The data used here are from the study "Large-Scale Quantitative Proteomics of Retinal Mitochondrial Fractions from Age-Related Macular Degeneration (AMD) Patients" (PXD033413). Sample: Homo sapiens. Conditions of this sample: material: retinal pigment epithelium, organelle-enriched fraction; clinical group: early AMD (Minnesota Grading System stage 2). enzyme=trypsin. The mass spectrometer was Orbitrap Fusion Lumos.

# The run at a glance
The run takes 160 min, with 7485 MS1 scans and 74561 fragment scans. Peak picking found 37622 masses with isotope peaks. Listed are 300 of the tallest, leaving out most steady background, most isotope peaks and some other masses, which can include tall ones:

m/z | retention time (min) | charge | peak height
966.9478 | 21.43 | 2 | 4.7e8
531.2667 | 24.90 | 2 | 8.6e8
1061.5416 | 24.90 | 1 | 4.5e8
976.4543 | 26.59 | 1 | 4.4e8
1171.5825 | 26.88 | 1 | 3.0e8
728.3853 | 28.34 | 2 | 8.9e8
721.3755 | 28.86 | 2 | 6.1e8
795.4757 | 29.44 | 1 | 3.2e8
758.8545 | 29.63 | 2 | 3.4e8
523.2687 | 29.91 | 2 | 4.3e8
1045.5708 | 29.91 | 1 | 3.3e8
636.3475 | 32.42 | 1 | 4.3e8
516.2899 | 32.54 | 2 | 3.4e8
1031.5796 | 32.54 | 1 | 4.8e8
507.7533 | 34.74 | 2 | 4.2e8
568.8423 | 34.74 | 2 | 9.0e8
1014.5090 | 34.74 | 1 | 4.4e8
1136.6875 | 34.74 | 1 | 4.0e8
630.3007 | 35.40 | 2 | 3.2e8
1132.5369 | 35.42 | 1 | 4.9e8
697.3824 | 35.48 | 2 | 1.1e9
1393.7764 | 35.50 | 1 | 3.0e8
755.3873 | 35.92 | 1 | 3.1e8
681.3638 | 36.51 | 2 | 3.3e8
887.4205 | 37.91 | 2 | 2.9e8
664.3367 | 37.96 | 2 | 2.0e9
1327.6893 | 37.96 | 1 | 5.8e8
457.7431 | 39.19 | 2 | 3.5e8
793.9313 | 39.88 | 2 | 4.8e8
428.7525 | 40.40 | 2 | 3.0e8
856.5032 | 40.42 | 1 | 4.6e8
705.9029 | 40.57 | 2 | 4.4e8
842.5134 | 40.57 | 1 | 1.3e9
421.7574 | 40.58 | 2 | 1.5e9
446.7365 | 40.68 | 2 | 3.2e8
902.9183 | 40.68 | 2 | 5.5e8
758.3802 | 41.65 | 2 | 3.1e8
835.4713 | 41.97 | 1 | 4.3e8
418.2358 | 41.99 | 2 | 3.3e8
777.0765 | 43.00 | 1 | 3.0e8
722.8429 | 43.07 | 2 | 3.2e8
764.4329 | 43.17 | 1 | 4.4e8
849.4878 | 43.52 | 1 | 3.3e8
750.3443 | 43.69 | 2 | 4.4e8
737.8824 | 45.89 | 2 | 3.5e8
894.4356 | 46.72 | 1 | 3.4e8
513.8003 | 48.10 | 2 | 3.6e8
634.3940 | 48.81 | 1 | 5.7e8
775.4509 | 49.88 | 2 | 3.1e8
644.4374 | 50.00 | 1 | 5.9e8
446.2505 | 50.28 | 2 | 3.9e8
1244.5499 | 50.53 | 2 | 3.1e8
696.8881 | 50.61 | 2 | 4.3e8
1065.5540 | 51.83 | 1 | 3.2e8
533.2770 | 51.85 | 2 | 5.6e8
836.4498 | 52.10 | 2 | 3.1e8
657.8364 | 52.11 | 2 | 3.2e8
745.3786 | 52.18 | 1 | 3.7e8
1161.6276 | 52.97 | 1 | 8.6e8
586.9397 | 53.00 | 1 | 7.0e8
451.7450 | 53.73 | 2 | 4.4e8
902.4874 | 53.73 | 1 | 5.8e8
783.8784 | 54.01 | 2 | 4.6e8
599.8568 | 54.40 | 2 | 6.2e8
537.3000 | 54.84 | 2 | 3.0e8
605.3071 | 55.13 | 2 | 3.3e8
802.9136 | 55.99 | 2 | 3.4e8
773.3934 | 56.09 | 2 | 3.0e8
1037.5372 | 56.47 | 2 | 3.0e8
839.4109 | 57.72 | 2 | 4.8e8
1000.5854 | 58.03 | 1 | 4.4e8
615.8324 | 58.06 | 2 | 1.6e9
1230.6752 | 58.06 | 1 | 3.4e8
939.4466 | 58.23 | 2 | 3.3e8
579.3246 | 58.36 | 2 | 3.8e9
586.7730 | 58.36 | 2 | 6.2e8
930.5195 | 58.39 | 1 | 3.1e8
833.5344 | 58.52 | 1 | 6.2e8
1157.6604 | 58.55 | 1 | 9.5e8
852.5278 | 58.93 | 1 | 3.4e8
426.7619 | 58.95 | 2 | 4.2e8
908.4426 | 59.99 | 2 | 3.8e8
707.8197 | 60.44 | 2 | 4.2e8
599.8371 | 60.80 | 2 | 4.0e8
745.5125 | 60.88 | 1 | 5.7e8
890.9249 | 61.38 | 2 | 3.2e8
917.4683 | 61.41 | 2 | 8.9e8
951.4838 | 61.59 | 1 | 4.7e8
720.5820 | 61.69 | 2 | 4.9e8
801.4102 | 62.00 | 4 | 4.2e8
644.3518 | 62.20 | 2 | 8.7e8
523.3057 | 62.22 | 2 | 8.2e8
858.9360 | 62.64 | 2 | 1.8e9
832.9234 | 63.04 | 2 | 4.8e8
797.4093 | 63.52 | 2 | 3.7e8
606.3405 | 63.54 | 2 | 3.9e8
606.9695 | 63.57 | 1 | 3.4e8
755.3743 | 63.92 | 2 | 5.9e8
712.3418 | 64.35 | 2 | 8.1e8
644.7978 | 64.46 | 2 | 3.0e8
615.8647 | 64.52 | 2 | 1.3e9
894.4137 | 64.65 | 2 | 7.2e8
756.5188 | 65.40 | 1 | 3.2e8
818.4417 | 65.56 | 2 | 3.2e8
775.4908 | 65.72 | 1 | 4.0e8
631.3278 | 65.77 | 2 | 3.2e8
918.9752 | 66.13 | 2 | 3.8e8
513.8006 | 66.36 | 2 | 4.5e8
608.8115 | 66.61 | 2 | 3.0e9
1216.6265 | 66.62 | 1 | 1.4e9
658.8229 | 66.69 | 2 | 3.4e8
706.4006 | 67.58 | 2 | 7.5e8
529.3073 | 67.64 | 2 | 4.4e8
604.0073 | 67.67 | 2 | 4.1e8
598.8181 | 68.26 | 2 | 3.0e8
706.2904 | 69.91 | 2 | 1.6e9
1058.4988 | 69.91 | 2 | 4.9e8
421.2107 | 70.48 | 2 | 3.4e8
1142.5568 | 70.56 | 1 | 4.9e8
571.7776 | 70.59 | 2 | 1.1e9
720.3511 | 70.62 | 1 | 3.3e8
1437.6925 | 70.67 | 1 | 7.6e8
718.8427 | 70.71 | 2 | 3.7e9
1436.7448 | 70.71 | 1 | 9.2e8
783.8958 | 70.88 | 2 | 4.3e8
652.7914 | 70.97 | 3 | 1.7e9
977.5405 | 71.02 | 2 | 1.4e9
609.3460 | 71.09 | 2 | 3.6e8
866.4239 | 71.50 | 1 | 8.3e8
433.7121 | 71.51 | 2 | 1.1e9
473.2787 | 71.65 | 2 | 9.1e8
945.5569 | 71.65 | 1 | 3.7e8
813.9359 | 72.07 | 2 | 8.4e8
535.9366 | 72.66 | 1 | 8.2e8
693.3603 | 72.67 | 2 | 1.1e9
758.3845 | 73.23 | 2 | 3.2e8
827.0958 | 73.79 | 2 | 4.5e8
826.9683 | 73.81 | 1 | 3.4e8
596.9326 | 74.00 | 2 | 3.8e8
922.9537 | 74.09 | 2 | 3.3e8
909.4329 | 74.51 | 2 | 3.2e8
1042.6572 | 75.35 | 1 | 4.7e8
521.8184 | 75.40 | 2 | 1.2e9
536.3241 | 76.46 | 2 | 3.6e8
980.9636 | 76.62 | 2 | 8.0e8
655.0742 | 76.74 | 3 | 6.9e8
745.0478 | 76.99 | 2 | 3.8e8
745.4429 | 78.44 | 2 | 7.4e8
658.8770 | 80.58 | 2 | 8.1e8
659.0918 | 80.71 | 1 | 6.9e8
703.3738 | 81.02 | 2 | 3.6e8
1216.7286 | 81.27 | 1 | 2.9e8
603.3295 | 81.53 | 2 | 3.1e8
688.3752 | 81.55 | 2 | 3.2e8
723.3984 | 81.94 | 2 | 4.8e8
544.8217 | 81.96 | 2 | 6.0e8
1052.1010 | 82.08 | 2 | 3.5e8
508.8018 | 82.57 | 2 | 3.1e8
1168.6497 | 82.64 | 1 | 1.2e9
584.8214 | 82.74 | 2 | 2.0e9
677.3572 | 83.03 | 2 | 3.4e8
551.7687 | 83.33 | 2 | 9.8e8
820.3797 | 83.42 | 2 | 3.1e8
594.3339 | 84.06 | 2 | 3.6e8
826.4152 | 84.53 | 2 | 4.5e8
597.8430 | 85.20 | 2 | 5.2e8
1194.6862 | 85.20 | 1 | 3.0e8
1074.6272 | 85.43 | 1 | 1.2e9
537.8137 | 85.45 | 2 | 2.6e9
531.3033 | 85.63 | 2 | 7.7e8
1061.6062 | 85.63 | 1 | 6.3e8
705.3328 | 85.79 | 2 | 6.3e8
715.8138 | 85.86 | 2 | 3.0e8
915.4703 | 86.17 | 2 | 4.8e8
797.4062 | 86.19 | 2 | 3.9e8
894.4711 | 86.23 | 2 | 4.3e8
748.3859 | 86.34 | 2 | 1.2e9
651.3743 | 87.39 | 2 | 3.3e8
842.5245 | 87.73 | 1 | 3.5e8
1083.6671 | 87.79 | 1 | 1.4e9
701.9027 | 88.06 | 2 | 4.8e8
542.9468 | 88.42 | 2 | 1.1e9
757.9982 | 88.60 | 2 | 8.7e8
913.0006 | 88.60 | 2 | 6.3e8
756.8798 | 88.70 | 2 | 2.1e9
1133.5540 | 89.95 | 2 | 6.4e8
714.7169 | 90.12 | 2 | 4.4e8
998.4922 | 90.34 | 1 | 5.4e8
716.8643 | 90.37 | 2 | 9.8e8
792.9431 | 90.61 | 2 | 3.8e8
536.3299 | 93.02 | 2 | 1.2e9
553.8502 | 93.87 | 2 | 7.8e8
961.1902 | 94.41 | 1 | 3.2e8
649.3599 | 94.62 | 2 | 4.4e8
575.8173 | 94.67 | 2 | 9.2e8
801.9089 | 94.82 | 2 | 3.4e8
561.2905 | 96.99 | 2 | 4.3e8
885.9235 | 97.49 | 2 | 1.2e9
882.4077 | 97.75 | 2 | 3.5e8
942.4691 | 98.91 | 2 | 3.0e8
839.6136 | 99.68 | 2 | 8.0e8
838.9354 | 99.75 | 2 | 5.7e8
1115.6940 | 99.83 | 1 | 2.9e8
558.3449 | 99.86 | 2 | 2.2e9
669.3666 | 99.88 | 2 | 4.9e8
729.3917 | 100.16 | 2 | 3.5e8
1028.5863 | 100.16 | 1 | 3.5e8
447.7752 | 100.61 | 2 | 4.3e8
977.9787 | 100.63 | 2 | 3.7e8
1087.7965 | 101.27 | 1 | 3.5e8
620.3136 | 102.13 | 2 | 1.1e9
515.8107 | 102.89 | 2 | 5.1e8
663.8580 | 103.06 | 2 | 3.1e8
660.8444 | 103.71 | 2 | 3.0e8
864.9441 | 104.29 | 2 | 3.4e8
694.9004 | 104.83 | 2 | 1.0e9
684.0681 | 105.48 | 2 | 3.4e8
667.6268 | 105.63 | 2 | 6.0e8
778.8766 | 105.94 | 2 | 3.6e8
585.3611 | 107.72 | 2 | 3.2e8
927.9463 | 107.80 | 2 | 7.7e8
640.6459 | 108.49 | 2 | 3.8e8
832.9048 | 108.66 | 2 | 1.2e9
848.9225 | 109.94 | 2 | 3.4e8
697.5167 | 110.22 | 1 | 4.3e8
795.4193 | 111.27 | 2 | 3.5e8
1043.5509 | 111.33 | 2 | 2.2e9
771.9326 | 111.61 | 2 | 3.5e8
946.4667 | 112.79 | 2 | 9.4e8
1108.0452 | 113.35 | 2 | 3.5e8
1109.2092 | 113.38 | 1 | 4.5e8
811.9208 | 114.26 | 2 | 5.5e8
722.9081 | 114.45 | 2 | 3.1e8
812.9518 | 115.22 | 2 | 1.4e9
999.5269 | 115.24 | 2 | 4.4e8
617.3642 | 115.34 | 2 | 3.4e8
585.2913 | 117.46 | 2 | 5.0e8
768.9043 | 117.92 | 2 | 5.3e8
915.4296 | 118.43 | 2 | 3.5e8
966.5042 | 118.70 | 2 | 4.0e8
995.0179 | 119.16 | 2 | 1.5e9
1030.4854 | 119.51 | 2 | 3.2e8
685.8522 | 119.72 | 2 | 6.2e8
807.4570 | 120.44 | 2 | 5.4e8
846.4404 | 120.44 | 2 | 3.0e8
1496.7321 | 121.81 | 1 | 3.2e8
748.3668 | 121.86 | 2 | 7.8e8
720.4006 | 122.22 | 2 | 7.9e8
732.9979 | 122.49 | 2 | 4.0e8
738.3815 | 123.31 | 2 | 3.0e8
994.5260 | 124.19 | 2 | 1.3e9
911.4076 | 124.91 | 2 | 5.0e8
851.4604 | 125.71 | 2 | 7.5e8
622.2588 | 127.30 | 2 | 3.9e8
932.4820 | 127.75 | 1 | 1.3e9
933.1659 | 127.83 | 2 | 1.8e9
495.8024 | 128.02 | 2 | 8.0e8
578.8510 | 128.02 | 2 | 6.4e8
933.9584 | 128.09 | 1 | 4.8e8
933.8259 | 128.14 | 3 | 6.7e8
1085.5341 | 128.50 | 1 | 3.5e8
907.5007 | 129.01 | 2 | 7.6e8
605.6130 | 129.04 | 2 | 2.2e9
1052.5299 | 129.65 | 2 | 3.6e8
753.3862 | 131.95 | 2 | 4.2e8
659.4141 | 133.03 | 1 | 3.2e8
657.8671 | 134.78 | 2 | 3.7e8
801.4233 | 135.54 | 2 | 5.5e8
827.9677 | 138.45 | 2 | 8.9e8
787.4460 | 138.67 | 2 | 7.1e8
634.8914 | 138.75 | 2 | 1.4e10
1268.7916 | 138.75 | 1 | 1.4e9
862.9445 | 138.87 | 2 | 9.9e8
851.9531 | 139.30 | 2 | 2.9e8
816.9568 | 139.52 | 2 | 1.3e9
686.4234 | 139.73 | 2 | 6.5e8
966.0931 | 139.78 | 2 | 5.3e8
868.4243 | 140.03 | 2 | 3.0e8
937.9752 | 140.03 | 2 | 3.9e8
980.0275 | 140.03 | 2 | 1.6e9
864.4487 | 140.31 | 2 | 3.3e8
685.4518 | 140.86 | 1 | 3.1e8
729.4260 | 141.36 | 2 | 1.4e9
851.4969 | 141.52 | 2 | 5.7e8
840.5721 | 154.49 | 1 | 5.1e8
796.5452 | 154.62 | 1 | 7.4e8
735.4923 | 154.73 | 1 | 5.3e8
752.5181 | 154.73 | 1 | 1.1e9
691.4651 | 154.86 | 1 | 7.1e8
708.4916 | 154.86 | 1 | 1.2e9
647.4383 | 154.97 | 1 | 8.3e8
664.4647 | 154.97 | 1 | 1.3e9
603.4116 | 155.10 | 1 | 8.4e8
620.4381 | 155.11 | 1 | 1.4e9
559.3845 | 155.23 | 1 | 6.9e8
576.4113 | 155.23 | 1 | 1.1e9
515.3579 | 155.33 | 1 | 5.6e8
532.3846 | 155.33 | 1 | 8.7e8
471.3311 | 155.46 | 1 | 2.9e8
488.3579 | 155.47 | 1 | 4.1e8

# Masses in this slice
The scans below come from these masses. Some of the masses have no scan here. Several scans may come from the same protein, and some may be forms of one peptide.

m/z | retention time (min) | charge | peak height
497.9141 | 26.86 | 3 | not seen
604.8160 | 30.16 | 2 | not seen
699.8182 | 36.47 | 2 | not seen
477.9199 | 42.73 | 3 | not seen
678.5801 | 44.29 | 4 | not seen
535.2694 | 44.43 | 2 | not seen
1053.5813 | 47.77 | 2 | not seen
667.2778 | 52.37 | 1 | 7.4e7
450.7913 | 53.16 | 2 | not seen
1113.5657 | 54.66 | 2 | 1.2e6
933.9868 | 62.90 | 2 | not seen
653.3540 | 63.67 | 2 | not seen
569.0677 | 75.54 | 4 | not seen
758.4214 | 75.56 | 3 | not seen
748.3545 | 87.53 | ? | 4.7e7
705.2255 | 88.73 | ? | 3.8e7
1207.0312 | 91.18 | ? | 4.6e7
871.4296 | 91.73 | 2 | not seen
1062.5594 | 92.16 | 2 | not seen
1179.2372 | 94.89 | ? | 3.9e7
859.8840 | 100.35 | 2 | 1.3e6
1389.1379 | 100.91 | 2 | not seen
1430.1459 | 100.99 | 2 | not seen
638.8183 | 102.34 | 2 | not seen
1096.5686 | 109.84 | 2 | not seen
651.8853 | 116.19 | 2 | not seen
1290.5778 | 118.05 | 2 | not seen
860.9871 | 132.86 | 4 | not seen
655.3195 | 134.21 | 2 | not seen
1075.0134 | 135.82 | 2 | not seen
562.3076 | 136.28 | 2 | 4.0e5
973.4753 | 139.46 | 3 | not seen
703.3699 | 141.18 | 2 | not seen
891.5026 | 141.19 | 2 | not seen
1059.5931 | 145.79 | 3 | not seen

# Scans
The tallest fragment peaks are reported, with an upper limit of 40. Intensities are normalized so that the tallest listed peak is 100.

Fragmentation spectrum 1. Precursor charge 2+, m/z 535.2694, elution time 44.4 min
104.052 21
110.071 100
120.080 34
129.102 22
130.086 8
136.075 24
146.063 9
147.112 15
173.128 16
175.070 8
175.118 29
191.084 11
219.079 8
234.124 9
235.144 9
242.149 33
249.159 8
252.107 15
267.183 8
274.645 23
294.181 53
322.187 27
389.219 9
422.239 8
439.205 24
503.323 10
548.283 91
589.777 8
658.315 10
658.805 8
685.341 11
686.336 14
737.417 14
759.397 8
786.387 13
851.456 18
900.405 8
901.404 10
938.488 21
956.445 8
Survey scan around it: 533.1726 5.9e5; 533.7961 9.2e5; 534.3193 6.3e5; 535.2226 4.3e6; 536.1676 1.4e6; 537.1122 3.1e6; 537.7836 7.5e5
Ion assignments:
147.112: y1 +K
503.323: y5
737.417: y7 +SF
851.456: y8 +N
938.488: y9 +S
219.079: b2 +MS
129.102: y1-H2O
130.086: y1-NH3
191.084: a2
104.052: imm M
120.080: imm F
Peptide: MSNSFTAIAK
Probability: 99%
Source protein: Ventricular zone-expressed PH domain-containing protein homolog 1 (VEPH1, Q14D04)

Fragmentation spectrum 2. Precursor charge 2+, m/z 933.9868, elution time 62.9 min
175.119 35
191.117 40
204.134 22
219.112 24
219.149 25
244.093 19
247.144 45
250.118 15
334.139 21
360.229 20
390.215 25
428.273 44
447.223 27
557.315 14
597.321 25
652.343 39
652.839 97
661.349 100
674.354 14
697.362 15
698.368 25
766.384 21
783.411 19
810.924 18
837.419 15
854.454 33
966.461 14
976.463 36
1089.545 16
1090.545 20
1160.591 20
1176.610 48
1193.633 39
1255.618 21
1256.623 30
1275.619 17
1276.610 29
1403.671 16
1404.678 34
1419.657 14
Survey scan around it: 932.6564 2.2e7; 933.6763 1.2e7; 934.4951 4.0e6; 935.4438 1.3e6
Ion assignments:
175.119: y1 +R
428.273: y3 +PR
557.315: y4 +E
783.411: y6 +PE
854.454: y7 +A
1193.633: y10 +PIE
597.321: y10^2
661.349: y11^2 +Q
810.924: y14^2 +LAD
247.144: b2 +VF
360.229: b3 +L
674.354: b6 +ADQ
766.384: y6-NH3
837.419: y7-NH3
966.461: y8-NH3
1176.610: y10-NH3
652.343: y11-H2O^2
652.839: y11-NH3^2
219.149: a2
244.093: DQ internal
447.223: FLAD internal
Peptide: VFLADQPIEAPEEPRR
Probability: 99%
Source protein: Utrophin (UTRN, P46939)

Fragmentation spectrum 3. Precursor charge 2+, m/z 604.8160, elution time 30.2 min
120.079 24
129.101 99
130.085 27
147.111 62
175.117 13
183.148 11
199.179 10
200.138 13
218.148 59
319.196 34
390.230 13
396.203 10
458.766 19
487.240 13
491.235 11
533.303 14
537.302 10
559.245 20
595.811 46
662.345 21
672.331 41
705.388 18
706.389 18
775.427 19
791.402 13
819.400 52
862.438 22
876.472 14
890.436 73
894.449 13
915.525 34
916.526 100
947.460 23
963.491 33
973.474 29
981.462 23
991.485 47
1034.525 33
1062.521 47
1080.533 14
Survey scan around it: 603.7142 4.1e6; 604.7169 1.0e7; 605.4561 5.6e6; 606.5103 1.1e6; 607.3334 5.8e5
Ion assignments:
147.111: y1 +K
218.148: y2 +A
319.196: y3 +T
390.230: y4 +A
537.302: y5 +F
894.449: y8 +DEI
559.245: b5
672.331: b6 +I
819.400: b7 +F
890.436: b8 +A
991.485: b9 +T
1062.521: b10 +A
129.101: y1-H2O
130.085: y1-NH3
200.138: y2-H2O
973.474: b9-H2O
487.240: b9-H2O^2
791.402: a7
862.438: a8
963.491: a9
1034.525: a10
595.811: precursor-H2O^2
120.079: imm F
Peptide: ASRDEIFATAK
Probability: 99%
Source protein: Myosin-11 (MYH11, P35749)

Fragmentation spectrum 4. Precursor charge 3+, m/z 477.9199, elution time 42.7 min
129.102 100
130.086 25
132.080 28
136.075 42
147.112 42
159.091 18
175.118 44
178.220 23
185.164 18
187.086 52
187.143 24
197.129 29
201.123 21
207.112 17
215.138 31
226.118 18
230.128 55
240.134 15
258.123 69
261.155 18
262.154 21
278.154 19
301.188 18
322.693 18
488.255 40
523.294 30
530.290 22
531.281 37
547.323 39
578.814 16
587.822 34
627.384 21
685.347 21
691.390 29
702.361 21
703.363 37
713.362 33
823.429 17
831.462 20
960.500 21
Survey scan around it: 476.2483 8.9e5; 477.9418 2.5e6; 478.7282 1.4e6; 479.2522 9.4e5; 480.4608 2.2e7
Ion assignments:
147.112: y1 +K
261.155: y2 +N
703.363: y6
831.462: y7 +K
960.500: y8 +E
531.281: y9^2 +T
587.822: y10^2 +L
258.123: b2 +AW
129.102: y1-H2O
130.086: y1-NH3
685.347: y6-H2O
578.814: y10-H2O^2
230.128: a2
159.091: imm W
Peptide: AWLTEKEEALNK
Probability: 99%
Source protein: Utrophin (UTRN, P46939)

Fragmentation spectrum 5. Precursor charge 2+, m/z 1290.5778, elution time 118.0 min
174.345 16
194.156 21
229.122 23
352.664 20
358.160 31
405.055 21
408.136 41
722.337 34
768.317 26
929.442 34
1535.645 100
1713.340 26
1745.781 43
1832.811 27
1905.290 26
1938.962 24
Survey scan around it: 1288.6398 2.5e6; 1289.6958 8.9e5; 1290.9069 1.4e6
Ion assignments:
722.337: y6
1535.645: y13
768.317: y13^2
1745.781: y15 +PL
1832.811: y16 +S
229.122: b2 +LD
358.160: b3 +E
Peptide: LDEYLNSPLPDEIDEN(deam)SMEDIK
Probability: 85%
Source protein: Chloride intracellular channel protein 4 (CLIC4, Q9Y696)

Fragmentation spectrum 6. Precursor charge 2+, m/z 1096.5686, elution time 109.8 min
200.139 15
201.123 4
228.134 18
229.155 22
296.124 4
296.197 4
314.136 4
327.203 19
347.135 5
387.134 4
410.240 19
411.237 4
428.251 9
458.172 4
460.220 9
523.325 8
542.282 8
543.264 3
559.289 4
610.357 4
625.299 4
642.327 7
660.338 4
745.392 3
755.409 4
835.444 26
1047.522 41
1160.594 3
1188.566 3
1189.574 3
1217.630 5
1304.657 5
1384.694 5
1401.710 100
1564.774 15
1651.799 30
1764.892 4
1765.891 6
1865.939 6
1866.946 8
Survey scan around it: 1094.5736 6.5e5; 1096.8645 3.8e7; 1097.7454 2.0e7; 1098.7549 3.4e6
Ion assignments:
835.444: y7
1047.522: y9 +PD
1217.630: y11 +GI
1304.657: y12 +S
1401.710: y13 +P
1564.774: y14 +Y
1651.799: y15 +S
1764.892: y16 +I
1865.939: y17 +T
228.134: b2 +NL
327.203: b3 +V
428.251: b4 +T
1384.694: y13-NH3
410.240: b4-H2O
523.325: b5-H2O
610.357: b6-H2O
200.139: a2
201.123: VT internal
1765.891: y16 13C
1866.946: y17 13C
Peptide: NLVTISYPSGIPDGQLQAYR
Probability: 99%
Source protein: Ufm1-specific protease 2 (UFSP2, Q9NUQ7)

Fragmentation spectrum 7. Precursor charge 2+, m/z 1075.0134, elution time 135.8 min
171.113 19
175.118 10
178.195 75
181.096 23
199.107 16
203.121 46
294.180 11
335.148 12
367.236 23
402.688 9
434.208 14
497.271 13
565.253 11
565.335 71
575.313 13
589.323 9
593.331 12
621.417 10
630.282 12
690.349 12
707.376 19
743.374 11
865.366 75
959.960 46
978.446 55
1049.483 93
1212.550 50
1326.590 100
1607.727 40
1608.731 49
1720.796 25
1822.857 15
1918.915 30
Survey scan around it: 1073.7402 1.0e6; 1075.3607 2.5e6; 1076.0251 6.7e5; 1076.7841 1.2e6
Ion assignments:
175.118: y1 +R
335.148: y2 +C(cam)
565.253: y4 +MV
865.366: y7 +GNE
978.446: y8 +L
1049.483: y9 +A
1212.550: y10 +Y
1326.590: y11 +N
1607.727: y14 +N(-nh3)AI
1720.796: y15 +I
1918.915: y17 +PT
959.960: y17^2
203.121: a2
171.113: LG internal
181.096: PT-H2O internal
199.107: PT internal
593.331: PTIN(-nh3)AI internal
1608.731: y14 13C
Peptide: MVPTIN(-nh3)AINYALGNEMVC(cam)R
Probability: 70%
Source protein: RPE-retinal G protein-coupled receptor (RGR, P47804), if the peptide is right

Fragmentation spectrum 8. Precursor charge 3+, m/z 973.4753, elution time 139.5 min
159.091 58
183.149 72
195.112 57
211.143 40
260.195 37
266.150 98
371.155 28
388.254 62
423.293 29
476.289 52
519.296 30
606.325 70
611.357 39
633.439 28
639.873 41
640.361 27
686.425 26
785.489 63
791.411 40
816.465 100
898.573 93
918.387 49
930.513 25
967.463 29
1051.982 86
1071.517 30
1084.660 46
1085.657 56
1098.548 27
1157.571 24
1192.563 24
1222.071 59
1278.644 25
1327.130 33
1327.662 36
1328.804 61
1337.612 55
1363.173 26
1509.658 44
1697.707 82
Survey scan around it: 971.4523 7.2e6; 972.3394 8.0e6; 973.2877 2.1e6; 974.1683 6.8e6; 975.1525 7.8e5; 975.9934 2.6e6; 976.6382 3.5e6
Ion assignments:
260.195: y2 +IK
388.254: y4 +GA
519.296: y5 +M
606.325: y6 +S
816.465: y8 +PL
930.513: y9 +N
1337.612: y12 +SC(cam)C(cam)
1509.658: y14 +GD
1697.707: y16 +GM
1222.071: y22^2
1327.130: y24^2 +PL
195.112: b2 +PP
266.150: b3 +A
476.289: b5 +PL
686.425: b7 +PL
785.489: b8 +V
898.573: b9 +I
1084.660: b10 +W
611.357: b11^2 +H
639.873: b12^2 +G
791.411: b15^2 +MGD
1051.982: b19^2
967.463: precursor-H2O^3
183.149: PL-CO internal
211.143: PL internal
423.293: LPLV internal
159.091: imm W
1085.657: b10 13C
Peptide: PPAPLPLVIWHGMGDSC(cam)C(cam)NPLSMGAIK
Probability: 99%
Source protein: Palmitoyl-protein thioesterase 1 (PPT1, P50897)

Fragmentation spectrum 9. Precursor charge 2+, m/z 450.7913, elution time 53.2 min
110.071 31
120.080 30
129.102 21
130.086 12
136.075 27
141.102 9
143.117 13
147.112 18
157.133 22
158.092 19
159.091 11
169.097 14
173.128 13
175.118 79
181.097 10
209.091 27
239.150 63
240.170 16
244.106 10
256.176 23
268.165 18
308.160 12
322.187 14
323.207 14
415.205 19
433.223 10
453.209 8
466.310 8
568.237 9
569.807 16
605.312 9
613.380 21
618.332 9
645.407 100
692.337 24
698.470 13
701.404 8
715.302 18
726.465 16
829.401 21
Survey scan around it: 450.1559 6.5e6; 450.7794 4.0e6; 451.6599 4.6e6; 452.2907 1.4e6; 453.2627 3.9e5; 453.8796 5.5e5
Ion assignments:
175.118: y1 +R
645.407: y5
323.207: y5^2
256.176: b2 +VR
466.310: b4 +PL
613.380: b5 +F
726.465: b6 +L
158.092: y1-NH3
239.150: b2-NH3
698.470: a6
120.080: imm F
Peptide: VRPLFLR
Probability: 90%
Source protein: Receptor expression-enhancing protein 6 (REEP6, Q96HR9)

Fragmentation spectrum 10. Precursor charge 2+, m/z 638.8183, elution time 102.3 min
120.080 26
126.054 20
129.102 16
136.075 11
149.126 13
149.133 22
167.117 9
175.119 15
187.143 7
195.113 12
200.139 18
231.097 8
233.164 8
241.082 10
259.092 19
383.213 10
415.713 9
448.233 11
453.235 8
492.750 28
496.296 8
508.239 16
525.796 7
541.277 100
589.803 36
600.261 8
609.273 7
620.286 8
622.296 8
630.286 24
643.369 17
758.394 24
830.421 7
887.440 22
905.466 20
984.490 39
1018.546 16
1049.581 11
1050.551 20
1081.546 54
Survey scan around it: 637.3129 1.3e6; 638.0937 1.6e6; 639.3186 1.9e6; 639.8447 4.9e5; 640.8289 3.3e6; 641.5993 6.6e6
Ion assignments:
175.119: y1 +R
383.213: y3 +HA
496.296: y4 +L
643.369: y5 +F
758.394: y6 +D
905.466: y7 +F
453.235: y7^2
1018.546: y8 +L
259.092: b2 +EE
241.082: b2-H2O
231.097: a2
120.080: imm F
Peptide: EELFDFLHAR
Probability: 99%
Source protein: Cytochrome b-c1 complex subunit 6, mitochondrial (UQCRH, P07919)

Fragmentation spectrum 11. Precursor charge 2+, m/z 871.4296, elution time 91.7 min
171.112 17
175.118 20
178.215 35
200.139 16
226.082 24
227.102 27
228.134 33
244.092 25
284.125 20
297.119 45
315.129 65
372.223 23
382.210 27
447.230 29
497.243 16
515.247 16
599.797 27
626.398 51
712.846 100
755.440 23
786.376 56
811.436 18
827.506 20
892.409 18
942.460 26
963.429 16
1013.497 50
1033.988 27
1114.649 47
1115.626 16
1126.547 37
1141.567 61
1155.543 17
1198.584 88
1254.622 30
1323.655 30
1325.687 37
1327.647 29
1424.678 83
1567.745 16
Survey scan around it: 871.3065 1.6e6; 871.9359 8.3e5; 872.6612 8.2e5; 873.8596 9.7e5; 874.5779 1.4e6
Ion assignments:
175.118: y1 +R
626.398: y5
755.440: y6 +E
1141.567: y9 +PC(cam)E
1198.584: y10 +G
599.797: y10^2
1424.678: y12 +PE
712.846: y12^2
786.376: y13^2 +F
171.112: b2 +AV
1567.745: b14
227.102: PE internal
284.125: PEG internal
Peptide: AVFPEGPC(cam)EEPLQLR
Probability: 99%
Source protein: Arf-GAP with Rho-GAP domain, ANK repeat and PH domain-containing protein 1 (ARAP1, Q96P48)

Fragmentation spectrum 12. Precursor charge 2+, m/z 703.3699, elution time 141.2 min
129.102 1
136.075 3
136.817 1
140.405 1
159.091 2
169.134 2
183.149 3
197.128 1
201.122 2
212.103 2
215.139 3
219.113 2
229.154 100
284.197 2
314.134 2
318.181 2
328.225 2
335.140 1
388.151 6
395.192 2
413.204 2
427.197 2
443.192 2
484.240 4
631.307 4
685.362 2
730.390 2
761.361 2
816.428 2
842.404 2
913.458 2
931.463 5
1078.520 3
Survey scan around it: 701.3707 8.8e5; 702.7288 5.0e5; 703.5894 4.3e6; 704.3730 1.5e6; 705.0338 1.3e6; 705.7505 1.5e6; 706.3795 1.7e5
Ion assignments:
229.154: y2 +PI
328.225: y3 +V
761.361: b7
931.463: b9 +VA
1078.520: b10 +F
842.404: b8-H2O
913.458: b9-H2O
169.134: VP-CO internal
197.128: VP internal
201.122: TV internal
212.103: NP internal
219.113: AF internal
314.134: PDT internal
318.181: VAF internal
413.204: PDTV internal
484.240: PDTVA internal
136.075: imm Y
Peptide: IGYNPDTVAFVPI
Probability: 70%
Source protein: Elongation factor 1-alpha 1 (EEF1A1, P68104) (or a close relative), if the peptide is right

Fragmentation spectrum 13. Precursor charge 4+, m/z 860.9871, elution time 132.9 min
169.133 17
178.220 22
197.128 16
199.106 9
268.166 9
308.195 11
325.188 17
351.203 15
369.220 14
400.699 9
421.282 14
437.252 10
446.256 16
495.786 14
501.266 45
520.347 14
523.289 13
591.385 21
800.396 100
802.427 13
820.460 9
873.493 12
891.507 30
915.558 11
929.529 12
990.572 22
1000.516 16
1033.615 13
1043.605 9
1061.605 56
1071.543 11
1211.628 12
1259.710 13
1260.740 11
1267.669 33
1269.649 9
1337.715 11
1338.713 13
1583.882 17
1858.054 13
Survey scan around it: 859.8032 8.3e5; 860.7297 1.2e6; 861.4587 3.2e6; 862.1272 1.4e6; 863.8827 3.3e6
Ion assignments:
501.266: y4
800.396: y7 +PAM
400.699: y7^2
1000.516: y9 +TV
1071.543: y10 +A
1267.669: y12 +PV
1338.713: y13 +A
1858.054: y18
929.529: y18^2
820.460: b8
891.507: b9 +A
446.256: b9^2
990.572: b10 +V
495.786: b10^2
1061.605: b11 +A
1259.710: b13 +PT
1583.882: b16 +PVQ
873.493: b9-H2O
437.252: b9-H2O^2
1043.605: b11-H2O
199.106: a2
1033.615: a11
169.133: PV-CO internal
197.128: PV internal
268.166: PAV internal
308.195: PPI internal
325.188: PVQ internal
421.282: PPII internal
520.347: PPIIV internal
523.289: PTPVQ internal
591.385: PPIIVA internal
Peptide: EPVRAPAVAVAPTPVQPPIIVAPVATVPAMPQEK
Probability: 90%
Source protein: Ribosome-binding protein 1 (RRBP1, Q9P2E9)

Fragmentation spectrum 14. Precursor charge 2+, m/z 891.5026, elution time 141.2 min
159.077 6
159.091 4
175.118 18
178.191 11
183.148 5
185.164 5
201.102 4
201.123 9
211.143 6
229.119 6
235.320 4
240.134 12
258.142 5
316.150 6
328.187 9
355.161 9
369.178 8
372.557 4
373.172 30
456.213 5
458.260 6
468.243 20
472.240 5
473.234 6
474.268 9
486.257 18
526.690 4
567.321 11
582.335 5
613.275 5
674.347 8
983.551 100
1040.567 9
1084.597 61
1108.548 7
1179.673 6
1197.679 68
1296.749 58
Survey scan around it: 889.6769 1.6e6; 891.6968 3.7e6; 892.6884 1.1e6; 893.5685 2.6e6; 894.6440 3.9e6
Ion assignments:
175.118: y1 +R
474.268: y4 +ALD
674.347: y6 +AE
983.551: y9 +PLV
1084.597: y10 +T
1197.679: y11 +L
1296.749: y12 +V
159.077: b2 +GT
258.142: b3 +V
373.172: b4 +D
486.257: b5 +I
1179.673: y11-H2O
240.134: b3-H2O
355.161: b4-H2O
468.243: b5-H2O
458.260: a5
183.148: PL-CO internal
201.123: TV internal
211.143: PL internal
229.119: DI internal
316.150: TVD internal
328.187: VDI internal
Peptide: GTVDIVLTPLVAEALDR
Probability: 99%
Source protein: Bridge-like lipid transfer protein family member 1 (BLTP1, Q2LD37)

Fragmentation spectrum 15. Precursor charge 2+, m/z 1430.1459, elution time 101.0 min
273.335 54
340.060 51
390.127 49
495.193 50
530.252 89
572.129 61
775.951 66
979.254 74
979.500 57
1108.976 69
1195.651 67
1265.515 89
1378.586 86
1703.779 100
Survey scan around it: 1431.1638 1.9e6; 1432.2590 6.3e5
Ion assignments:
1265.515: y10
1378.586: y11 +L
1703.779: y14 +PID
1108.976: y18^2
530.252: b5
Peptide: TDLEAIPQQC(cam)PIDLPC(cam)QVTGC(cam)QC(cam)R
Probability: 60%
Source protein: Protein FAM221A (FAM221A, A4D161), if the peptide is right

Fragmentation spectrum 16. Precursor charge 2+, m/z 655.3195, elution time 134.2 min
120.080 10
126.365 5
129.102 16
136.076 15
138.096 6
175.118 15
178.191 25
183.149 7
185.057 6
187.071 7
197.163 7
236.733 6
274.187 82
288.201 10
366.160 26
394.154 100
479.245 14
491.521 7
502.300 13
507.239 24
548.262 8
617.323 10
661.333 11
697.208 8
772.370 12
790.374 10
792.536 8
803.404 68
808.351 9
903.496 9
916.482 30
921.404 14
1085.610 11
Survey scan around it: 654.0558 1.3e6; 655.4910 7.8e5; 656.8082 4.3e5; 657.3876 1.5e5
Ion assignments:
175.118: y1 +R
274.187: y2 +V
502.300: y4 +LD
617.323: y5 +D
803.404: y6 +W
916.482: y7 +I
394.154: b3 +C(pyrocam)LH
507.239: b4 +I
808.351: b6 +WD
366.160: a3
479.245: a4
Peptide: C(pyrocam)LHIWDLDVR
Probability: 70%
Source protein: Protein O-linked-mannose beta-1,2-N-acetylglucosaminyltransferase 1 (POMGNT1, Q8WZA1), if the peptide is right

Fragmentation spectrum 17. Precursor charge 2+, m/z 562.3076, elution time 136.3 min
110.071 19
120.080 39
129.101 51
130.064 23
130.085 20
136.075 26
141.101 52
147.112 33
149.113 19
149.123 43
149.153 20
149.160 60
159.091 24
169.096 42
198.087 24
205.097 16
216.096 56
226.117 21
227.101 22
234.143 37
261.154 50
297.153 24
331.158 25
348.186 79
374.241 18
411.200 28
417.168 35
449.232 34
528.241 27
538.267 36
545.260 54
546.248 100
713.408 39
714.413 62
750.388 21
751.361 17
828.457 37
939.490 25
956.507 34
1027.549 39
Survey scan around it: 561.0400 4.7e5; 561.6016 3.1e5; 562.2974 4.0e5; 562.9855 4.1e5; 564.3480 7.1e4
Ion assignments:
147.112: y1 +K
261.154: y2 +N
374.241: y3 +L
713.408: y6 +PEL
169.096: b2 +PA
297.153: b3 +Q
411.200: b4 +N
750.388: b7 +PEL
129.101: y1-H2O
130.085: y1-NH3
141.101: a2
Peptide: PAQNPELLNK
Probability: 99%
Source protein: NAD(P) transhydrogenase, mitochondrial (NNT, Q13423)

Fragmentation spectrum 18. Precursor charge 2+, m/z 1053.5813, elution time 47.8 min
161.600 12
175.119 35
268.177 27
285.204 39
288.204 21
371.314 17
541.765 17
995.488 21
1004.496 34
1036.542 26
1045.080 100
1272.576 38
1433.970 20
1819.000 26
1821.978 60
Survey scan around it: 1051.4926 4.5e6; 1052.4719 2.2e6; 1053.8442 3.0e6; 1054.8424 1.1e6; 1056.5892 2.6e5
Ion assignments:
175.119: y1 +R
288.204: y2 +L
1272.576: y11
1821.978: y16
285.204: b2 +KR
1819.000: b16
268.177: b2-NH3
1045.080: precursor-NH3^2
Peptide: KRPIILIGPQNC(cam)GQNELR
Probability: 60%
Source protein: Protein PALS1 (PALS1, Q8N3R9), if the peptide is right

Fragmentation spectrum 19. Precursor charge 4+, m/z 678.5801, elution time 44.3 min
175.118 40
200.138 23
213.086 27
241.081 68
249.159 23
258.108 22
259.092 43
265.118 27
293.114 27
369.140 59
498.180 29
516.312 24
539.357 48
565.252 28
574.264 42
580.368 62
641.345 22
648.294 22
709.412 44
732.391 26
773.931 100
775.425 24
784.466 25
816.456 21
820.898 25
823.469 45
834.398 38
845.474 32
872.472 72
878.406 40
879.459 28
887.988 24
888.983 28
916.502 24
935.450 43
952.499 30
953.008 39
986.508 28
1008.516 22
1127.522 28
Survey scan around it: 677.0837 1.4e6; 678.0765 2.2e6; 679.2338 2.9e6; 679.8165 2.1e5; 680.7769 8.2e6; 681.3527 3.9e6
Ion assignments:
539.357: y5
580.368: y11^2
709.412: y13^2 +EE
773.931: y14^2 +E
823.469: y15^2 +V
887.988: y16^2 +E
952.499: y17^2 +E
259.092: b2 +EE
1008.516: y18-NH3^2
241.081: b2-H2O
369.140: b3-H2O
498.180: b4-H2O
200.138: AK internal
258.108: EQ internal
265.118: EY-CO internal
293.114: EY internal
953.008: y17^2 13C
Peptide: EEQEYEEEVEEEPRPAAKPPVVK
Probability: 90%
Source protein: a variant or close relative of Band 4.1-like protein 2 (EPB41L2, O43491)

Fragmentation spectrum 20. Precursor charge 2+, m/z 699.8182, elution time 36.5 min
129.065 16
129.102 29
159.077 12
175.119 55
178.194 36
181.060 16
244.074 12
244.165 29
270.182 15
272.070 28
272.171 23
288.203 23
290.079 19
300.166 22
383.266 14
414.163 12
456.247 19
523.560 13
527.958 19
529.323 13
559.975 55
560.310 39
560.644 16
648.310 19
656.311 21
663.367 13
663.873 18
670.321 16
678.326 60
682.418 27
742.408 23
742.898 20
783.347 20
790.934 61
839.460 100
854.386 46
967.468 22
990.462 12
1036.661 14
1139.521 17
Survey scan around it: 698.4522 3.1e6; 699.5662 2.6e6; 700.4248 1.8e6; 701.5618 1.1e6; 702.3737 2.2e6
Ion assignments:
175.119: y1 +R
272.171: y2 +P
783.347: y6
854.386: y7 +A
967.468: y8 +I
1139.521: y10 +GD
159.077: b2 +TG
414.163: b5-H2O
Peptide: TGTGDIATC(cam)YSPR
Probability: 99%
Source protein: Rho guanine nucleotide exchange factor 12 (ARHGEF12, Q9NZN5)

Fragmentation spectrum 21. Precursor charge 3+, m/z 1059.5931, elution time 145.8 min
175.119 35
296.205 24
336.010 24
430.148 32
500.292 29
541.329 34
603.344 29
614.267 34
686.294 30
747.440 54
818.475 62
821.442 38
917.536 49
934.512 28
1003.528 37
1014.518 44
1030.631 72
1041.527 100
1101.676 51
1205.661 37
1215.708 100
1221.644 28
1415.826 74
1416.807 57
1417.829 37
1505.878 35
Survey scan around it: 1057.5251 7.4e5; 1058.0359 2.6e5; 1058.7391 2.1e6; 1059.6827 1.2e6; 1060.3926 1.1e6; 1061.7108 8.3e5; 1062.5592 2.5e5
Ion assignments:
175.119: y1 +R
747.440: y7
818.475: y8 +A
917.536: y9 +V
1030.631: y10 +L
1101.676: y11 +A
1215.708: y12 +N
1415.826: y14 +SL
821.442: b7
934.512: b8 +L
1205.661: b11 +SLA
603.344: b11^2
1003.528: b9-H2O
Peptide: TPC(cam)HLLVLSLALADSGISLNALVAATSSLLR
Probability: 90%
Source protein: RPE-retinal G protein-coupled receptor (RGR, P47804)

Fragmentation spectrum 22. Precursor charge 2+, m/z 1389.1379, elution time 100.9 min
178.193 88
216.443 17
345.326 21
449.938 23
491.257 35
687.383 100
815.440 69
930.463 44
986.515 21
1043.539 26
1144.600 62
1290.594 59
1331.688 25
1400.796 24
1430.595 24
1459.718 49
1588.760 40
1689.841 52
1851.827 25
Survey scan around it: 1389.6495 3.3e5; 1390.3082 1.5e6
Ion assignments:
491.257: y4
687.383: y6 +PV
815.440: y7 +Q
930.463: y8 +D
1043.539: y9 +L
1144.600: y10 +T
1459.718: y12 +EW
1588.760: y13 +E
1430.595: b13-NH3
Peptide: LADNTDDETLTEEWTLDQPVSQTR
Probability: 90%
Source protein: Bridge-like lipid transfer protein family member 1 (BLTP1, Q2LD37)

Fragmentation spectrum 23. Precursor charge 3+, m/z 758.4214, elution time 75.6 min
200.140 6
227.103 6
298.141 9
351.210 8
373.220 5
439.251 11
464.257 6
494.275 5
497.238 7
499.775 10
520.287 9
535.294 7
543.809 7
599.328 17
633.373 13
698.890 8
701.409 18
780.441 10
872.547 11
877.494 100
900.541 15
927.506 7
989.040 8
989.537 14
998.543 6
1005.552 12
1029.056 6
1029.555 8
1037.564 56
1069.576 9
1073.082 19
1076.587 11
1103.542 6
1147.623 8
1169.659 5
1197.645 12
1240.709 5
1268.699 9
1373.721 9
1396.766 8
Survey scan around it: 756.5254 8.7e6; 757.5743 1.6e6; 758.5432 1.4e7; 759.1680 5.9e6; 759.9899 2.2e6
Ion assignments:
373.220: y3 +TPR
520.287: y4 +F
633.373: y5 +L
780.441: y6 +F
877.494: y7 +P
439.251: y7^2
1005.552: y8 +Q
1076.587: y9 +A
1147.623: y10 +A
1373.721: y12 +PE
989.040: y18^2
1037.564: y19^2 +P
1073.082: y20^2 +A
200.140: b2 +KA
900.541: b9
1396.766: b14
698.890: b14^2
494.275: y8-H2O^2
1029.056: y19-NH3^2
872.547: a9
227.103: PE internal
298.141: PEA internal
497.238: PEAAQ internal
989.537: y18^2 13C
1029.555: y19-NH3^2 13C
Peptide: KAPPRPGPVPEAAQPFLFTPR
Probability: 99%
Source protein: Myosin-14 (MYH14, Q7Z406)

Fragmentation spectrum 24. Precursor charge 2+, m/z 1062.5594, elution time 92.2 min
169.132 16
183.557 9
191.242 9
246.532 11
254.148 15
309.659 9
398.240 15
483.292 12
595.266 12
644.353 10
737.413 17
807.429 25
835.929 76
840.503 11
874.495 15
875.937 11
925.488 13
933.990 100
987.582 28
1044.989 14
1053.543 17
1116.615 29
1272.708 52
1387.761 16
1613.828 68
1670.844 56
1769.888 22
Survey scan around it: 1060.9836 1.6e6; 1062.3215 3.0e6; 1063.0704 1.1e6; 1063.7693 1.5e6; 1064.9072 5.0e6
Ion assignments: none made
Peptide: unknown

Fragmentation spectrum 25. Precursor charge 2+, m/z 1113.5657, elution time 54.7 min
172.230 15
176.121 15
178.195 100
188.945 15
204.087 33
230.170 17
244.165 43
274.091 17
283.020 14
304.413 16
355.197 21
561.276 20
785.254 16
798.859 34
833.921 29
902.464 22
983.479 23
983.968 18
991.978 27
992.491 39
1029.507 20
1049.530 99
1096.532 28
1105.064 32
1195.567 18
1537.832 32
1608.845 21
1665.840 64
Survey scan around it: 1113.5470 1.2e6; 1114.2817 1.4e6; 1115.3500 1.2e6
Ion assignments:
244.165: y2 +PK
1608.845: y15
983.479: y18^2 +YHG
561.276: b4
1665.840: b15
991.978: b18^2 +TSE
355.197: y3-H2O
1105.064: precursor-NH3^2
Peptide: LFYHGPGNLGIRPDQTSEPK
Probability: 90%
Source protein: NADH-cytochrome b5 reductase 2 (CYB5R2, Q6BCY4)

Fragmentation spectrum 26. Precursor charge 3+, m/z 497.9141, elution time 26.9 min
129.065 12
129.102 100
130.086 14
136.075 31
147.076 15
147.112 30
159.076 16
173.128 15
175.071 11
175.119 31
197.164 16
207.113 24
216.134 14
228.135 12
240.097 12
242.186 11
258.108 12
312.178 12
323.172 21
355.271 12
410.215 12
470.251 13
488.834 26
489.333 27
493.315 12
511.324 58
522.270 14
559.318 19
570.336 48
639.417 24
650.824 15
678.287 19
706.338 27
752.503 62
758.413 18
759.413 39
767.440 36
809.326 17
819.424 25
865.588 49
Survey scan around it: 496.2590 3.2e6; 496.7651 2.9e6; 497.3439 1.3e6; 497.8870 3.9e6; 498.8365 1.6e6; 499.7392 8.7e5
Ion assignments:
175.119: y1 +R
312.178: y2 +H
706.338: y6
819.424: y7 +L
410.215: y7^2
175.071: b2 +SS
522.270: y9-NH3^2
650.824: y11-NH3^2
147.076: a2
Peptide: SSQEQLLDAAHHR
Probability: 90%
Source protein: Bridge-like lipid transfer protein family member 1 (BLTP1, Q2LD37)

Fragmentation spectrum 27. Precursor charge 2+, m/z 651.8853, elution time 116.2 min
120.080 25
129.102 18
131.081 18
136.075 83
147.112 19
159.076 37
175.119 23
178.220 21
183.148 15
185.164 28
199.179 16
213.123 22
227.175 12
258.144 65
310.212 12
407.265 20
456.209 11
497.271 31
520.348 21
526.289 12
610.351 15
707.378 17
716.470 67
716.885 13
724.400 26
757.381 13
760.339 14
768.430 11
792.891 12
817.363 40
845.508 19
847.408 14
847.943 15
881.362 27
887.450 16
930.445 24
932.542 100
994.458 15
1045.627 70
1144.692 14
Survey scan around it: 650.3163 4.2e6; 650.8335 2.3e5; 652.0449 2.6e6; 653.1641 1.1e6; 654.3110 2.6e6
Ion assignments:
147.112: y1 +K
407.265: y3 +FL
520.348: y4 +L
716.470: y6 +PV
845.508: y7 +E
932.542: y8 +S
1045.627: y9 +L
1144.692: y10 +V
159.076: b2 +SA
258.144: b3 +V
129.102: y1-H2O
131.081: a2
310.212: PVL internal
120.080: imm F
Peptide: SAVLSEPVLFLK
Probability: 99%
Source protein: Oxaloacetate tautomerase FAHD1, mitochondrial (FAHD1, Q6P587)

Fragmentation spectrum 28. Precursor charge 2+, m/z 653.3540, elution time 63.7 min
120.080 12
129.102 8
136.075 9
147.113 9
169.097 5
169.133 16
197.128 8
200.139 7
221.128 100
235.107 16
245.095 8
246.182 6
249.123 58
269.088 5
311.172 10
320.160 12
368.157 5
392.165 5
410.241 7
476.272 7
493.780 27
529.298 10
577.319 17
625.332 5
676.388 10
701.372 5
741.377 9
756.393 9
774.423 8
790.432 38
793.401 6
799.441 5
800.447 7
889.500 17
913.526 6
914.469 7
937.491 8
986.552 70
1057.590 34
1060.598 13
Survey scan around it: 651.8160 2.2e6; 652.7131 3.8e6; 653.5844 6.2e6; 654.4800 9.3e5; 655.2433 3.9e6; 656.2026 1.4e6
Ion assignments:
147.113: y1 +K
246.182: y2 +V
476.272: y4 +TE
577.319: y5 +T
676.388: y6 +V
790.432: y7 +N
889.500: y8 +V
986.552: y9 +P
493.780: y9^2
1057.590: y10 +A
529.298: y10^2
249.123: b2 +TF
320.160: b3 +A
129.102: y1-H2O
914.469: b9-NH3
221.128: a2
169.097: AP internal
169.133: PV-CO internal
197.128: PV internal
311.172: PVN internal
410.241: PVNV internal
120.080: imm F
Peptide: TFAPVNVTTEVK
Probability: 99%
Source protein: Elongation factor 1-alpha 1 (EEF1A1, P68104) (or a close relative)

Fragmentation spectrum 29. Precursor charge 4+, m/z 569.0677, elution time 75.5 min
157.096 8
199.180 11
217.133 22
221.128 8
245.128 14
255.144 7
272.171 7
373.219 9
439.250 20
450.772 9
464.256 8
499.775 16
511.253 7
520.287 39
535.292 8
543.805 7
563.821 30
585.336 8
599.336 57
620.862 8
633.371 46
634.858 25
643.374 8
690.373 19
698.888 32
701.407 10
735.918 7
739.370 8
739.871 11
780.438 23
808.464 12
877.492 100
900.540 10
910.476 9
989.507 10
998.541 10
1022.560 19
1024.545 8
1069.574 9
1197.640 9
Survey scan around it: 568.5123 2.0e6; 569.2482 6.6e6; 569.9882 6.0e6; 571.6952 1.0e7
The same neutral mass as scan 23, in a different charge state and at about the same time. The peaks in common include that scan's b9, b14^2, y3, y4, y5, y6, y7 and y7^2.
Ion assignments:
272.171: y2 +PR
373.219: y3 +T
520.287: y4 +F
633.371: y5 +L
780.438: y6 +F
877.492: y7 +P
439.250: y7^2
900.540: b9
450.772: b9^2
563.821: b11^2 +PE
599.336: b12^2 +A
634.858: b13^2 +A
698.888: b14^2 +Q
255.144: y2-NH3
690.373: b14-NH3^2
217.133: PF-CO internal
245.128: PF internal
Peptide: KAPPRPGPVPEAAQPFLFTPR
Probability: 99%
Source protein: Myosin-14 (MYH14, Q7Z406)

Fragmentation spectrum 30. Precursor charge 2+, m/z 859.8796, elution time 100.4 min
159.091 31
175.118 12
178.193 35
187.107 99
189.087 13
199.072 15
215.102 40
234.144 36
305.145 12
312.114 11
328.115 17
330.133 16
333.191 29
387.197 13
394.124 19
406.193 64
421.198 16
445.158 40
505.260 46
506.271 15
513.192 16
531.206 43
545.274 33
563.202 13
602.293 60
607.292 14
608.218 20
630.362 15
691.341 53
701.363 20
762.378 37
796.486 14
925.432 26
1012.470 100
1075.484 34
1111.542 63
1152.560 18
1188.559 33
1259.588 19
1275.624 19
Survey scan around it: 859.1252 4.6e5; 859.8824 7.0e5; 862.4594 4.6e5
Ion assignments:
234.144: y2 +SK
406.193: y4 +GD
505.260: y5 +V
691.341: y6 +W
762.378: y7 +A
925.432: y8 +Y
1012.470: y9 +S
1111.542: y10 +V
215.102: b2 +DV
330.133: b3 +N(deam)
445.158: b4 +D
608.218: b5 +Y
187.107: a2
394.124: N(deam)DY internal
159.091: imm W
Peptide: DVN(deam)DYVSYAWVGDSK
Probability: 99%
Source protein: Inositol polyphosphate 5-phosphatase K (INPP5K, Q9BT40)

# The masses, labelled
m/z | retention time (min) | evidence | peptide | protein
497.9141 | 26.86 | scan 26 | SSQEQLLDAAHHR | BLTP1
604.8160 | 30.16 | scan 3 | ASRDEIFATAK | MYH11
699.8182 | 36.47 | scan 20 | TGTGDIATC(cam)YSPR | ARHGEF12
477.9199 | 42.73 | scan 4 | AWLTEKEEALNK | UTRN
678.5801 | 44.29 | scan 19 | EEQEYEEEVEEEPRPAAKPPVVK | a variant or close relative of EPB41L2
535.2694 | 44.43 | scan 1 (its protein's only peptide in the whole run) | MSNSFTAIAK | VEPH1 (rests on one peptide)
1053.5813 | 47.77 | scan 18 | KRPIILIGPQNC(cam)GQNELR (uncertain) | PALS1, if the peptide is right
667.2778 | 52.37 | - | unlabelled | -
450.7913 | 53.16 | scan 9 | VRPLFLR | REEP6
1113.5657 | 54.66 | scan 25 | LFYHGPGNLGIRPDQTSEPK | CYB5R2
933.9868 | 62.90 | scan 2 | VFLADQPIEAPEEPRR | UTRN
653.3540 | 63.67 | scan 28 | TFAPVNVTTEVK | EEF1A1 (or a close relative)
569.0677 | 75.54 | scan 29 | KAPPRPGPVPEAAQPFLFTPR | MYH14
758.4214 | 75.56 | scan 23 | KAPPRPGPVPEAAQPFLFTPR | MYH14
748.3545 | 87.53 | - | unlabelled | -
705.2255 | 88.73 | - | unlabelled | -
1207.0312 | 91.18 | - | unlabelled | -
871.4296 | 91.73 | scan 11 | AVFPEGPC(cam)EEPLQLR | ARAP1
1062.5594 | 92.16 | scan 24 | unlabelled | -
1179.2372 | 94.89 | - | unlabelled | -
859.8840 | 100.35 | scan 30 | DVN(deam)DYVSYAWVGDSK | INPP5K
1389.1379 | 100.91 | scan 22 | LADNTDDETLTEEWTLDQPVSQTR | BLTP1
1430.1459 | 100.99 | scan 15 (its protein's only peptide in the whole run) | TDLEAIPQQC(cam)PIDLPC(cam)QVTGC(cam)QC(cam)R (uncertain) | FAM221A, if the peptide is right (rests on one peptide)
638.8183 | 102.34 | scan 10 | EELFDFLHAR | UQCRH
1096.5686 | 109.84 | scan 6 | NLVTISYPSGIPDGQLQAYR | UFSP2
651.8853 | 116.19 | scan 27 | SAVLSEPVLFLK | FAHD1
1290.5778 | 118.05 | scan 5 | LDEYLNSPLPDEIDEN(deam)SMEDIK | CLIC4
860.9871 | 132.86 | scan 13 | EPVRAPAVAVAPTPVQPPIIVAPVATVPAMPQEK | RRBP1
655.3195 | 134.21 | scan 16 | C(pyrocam)LHIWDLDVR (uncertain) | POMGNT1, if the peptide is right
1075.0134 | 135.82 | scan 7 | MVPTIN(-nh3)AINYALGNEMVC(cam)R (uncertain) | RGR, if the peptide is right
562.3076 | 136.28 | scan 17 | PAQNPELLNK | NNT
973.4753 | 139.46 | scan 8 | PPAPLPLVIWHGMGDSC(cam)C(cam)NPLSMGAIK | PPT1
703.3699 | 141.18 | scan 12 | IGYNPDTVAFVPI (uncertain) | EEF1A1 (or a close relative), if the peptide is right
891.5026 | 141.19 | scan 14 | GTVDIVLTPLVAEALDR | BLTP1
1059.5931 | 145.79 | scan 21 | TPC(cam)HLLVLSLALADSGISLNALVAATSSLLR | RGR

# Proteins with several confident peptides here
- Scans 2 and 4: 2 peptides of Utrophin (UTRN, P46939). These scans cover residues 543-554 and 2625-2640 of its 3433 residues.
- Scans 14, 22 and 26: 3 peptides of Bridge-like lipid transfer protein family member 1 (BLTP1, Q2LD37). These scans cover residues 1591-1614, 1623-1639 and 4612-4624 of its 5005 residues.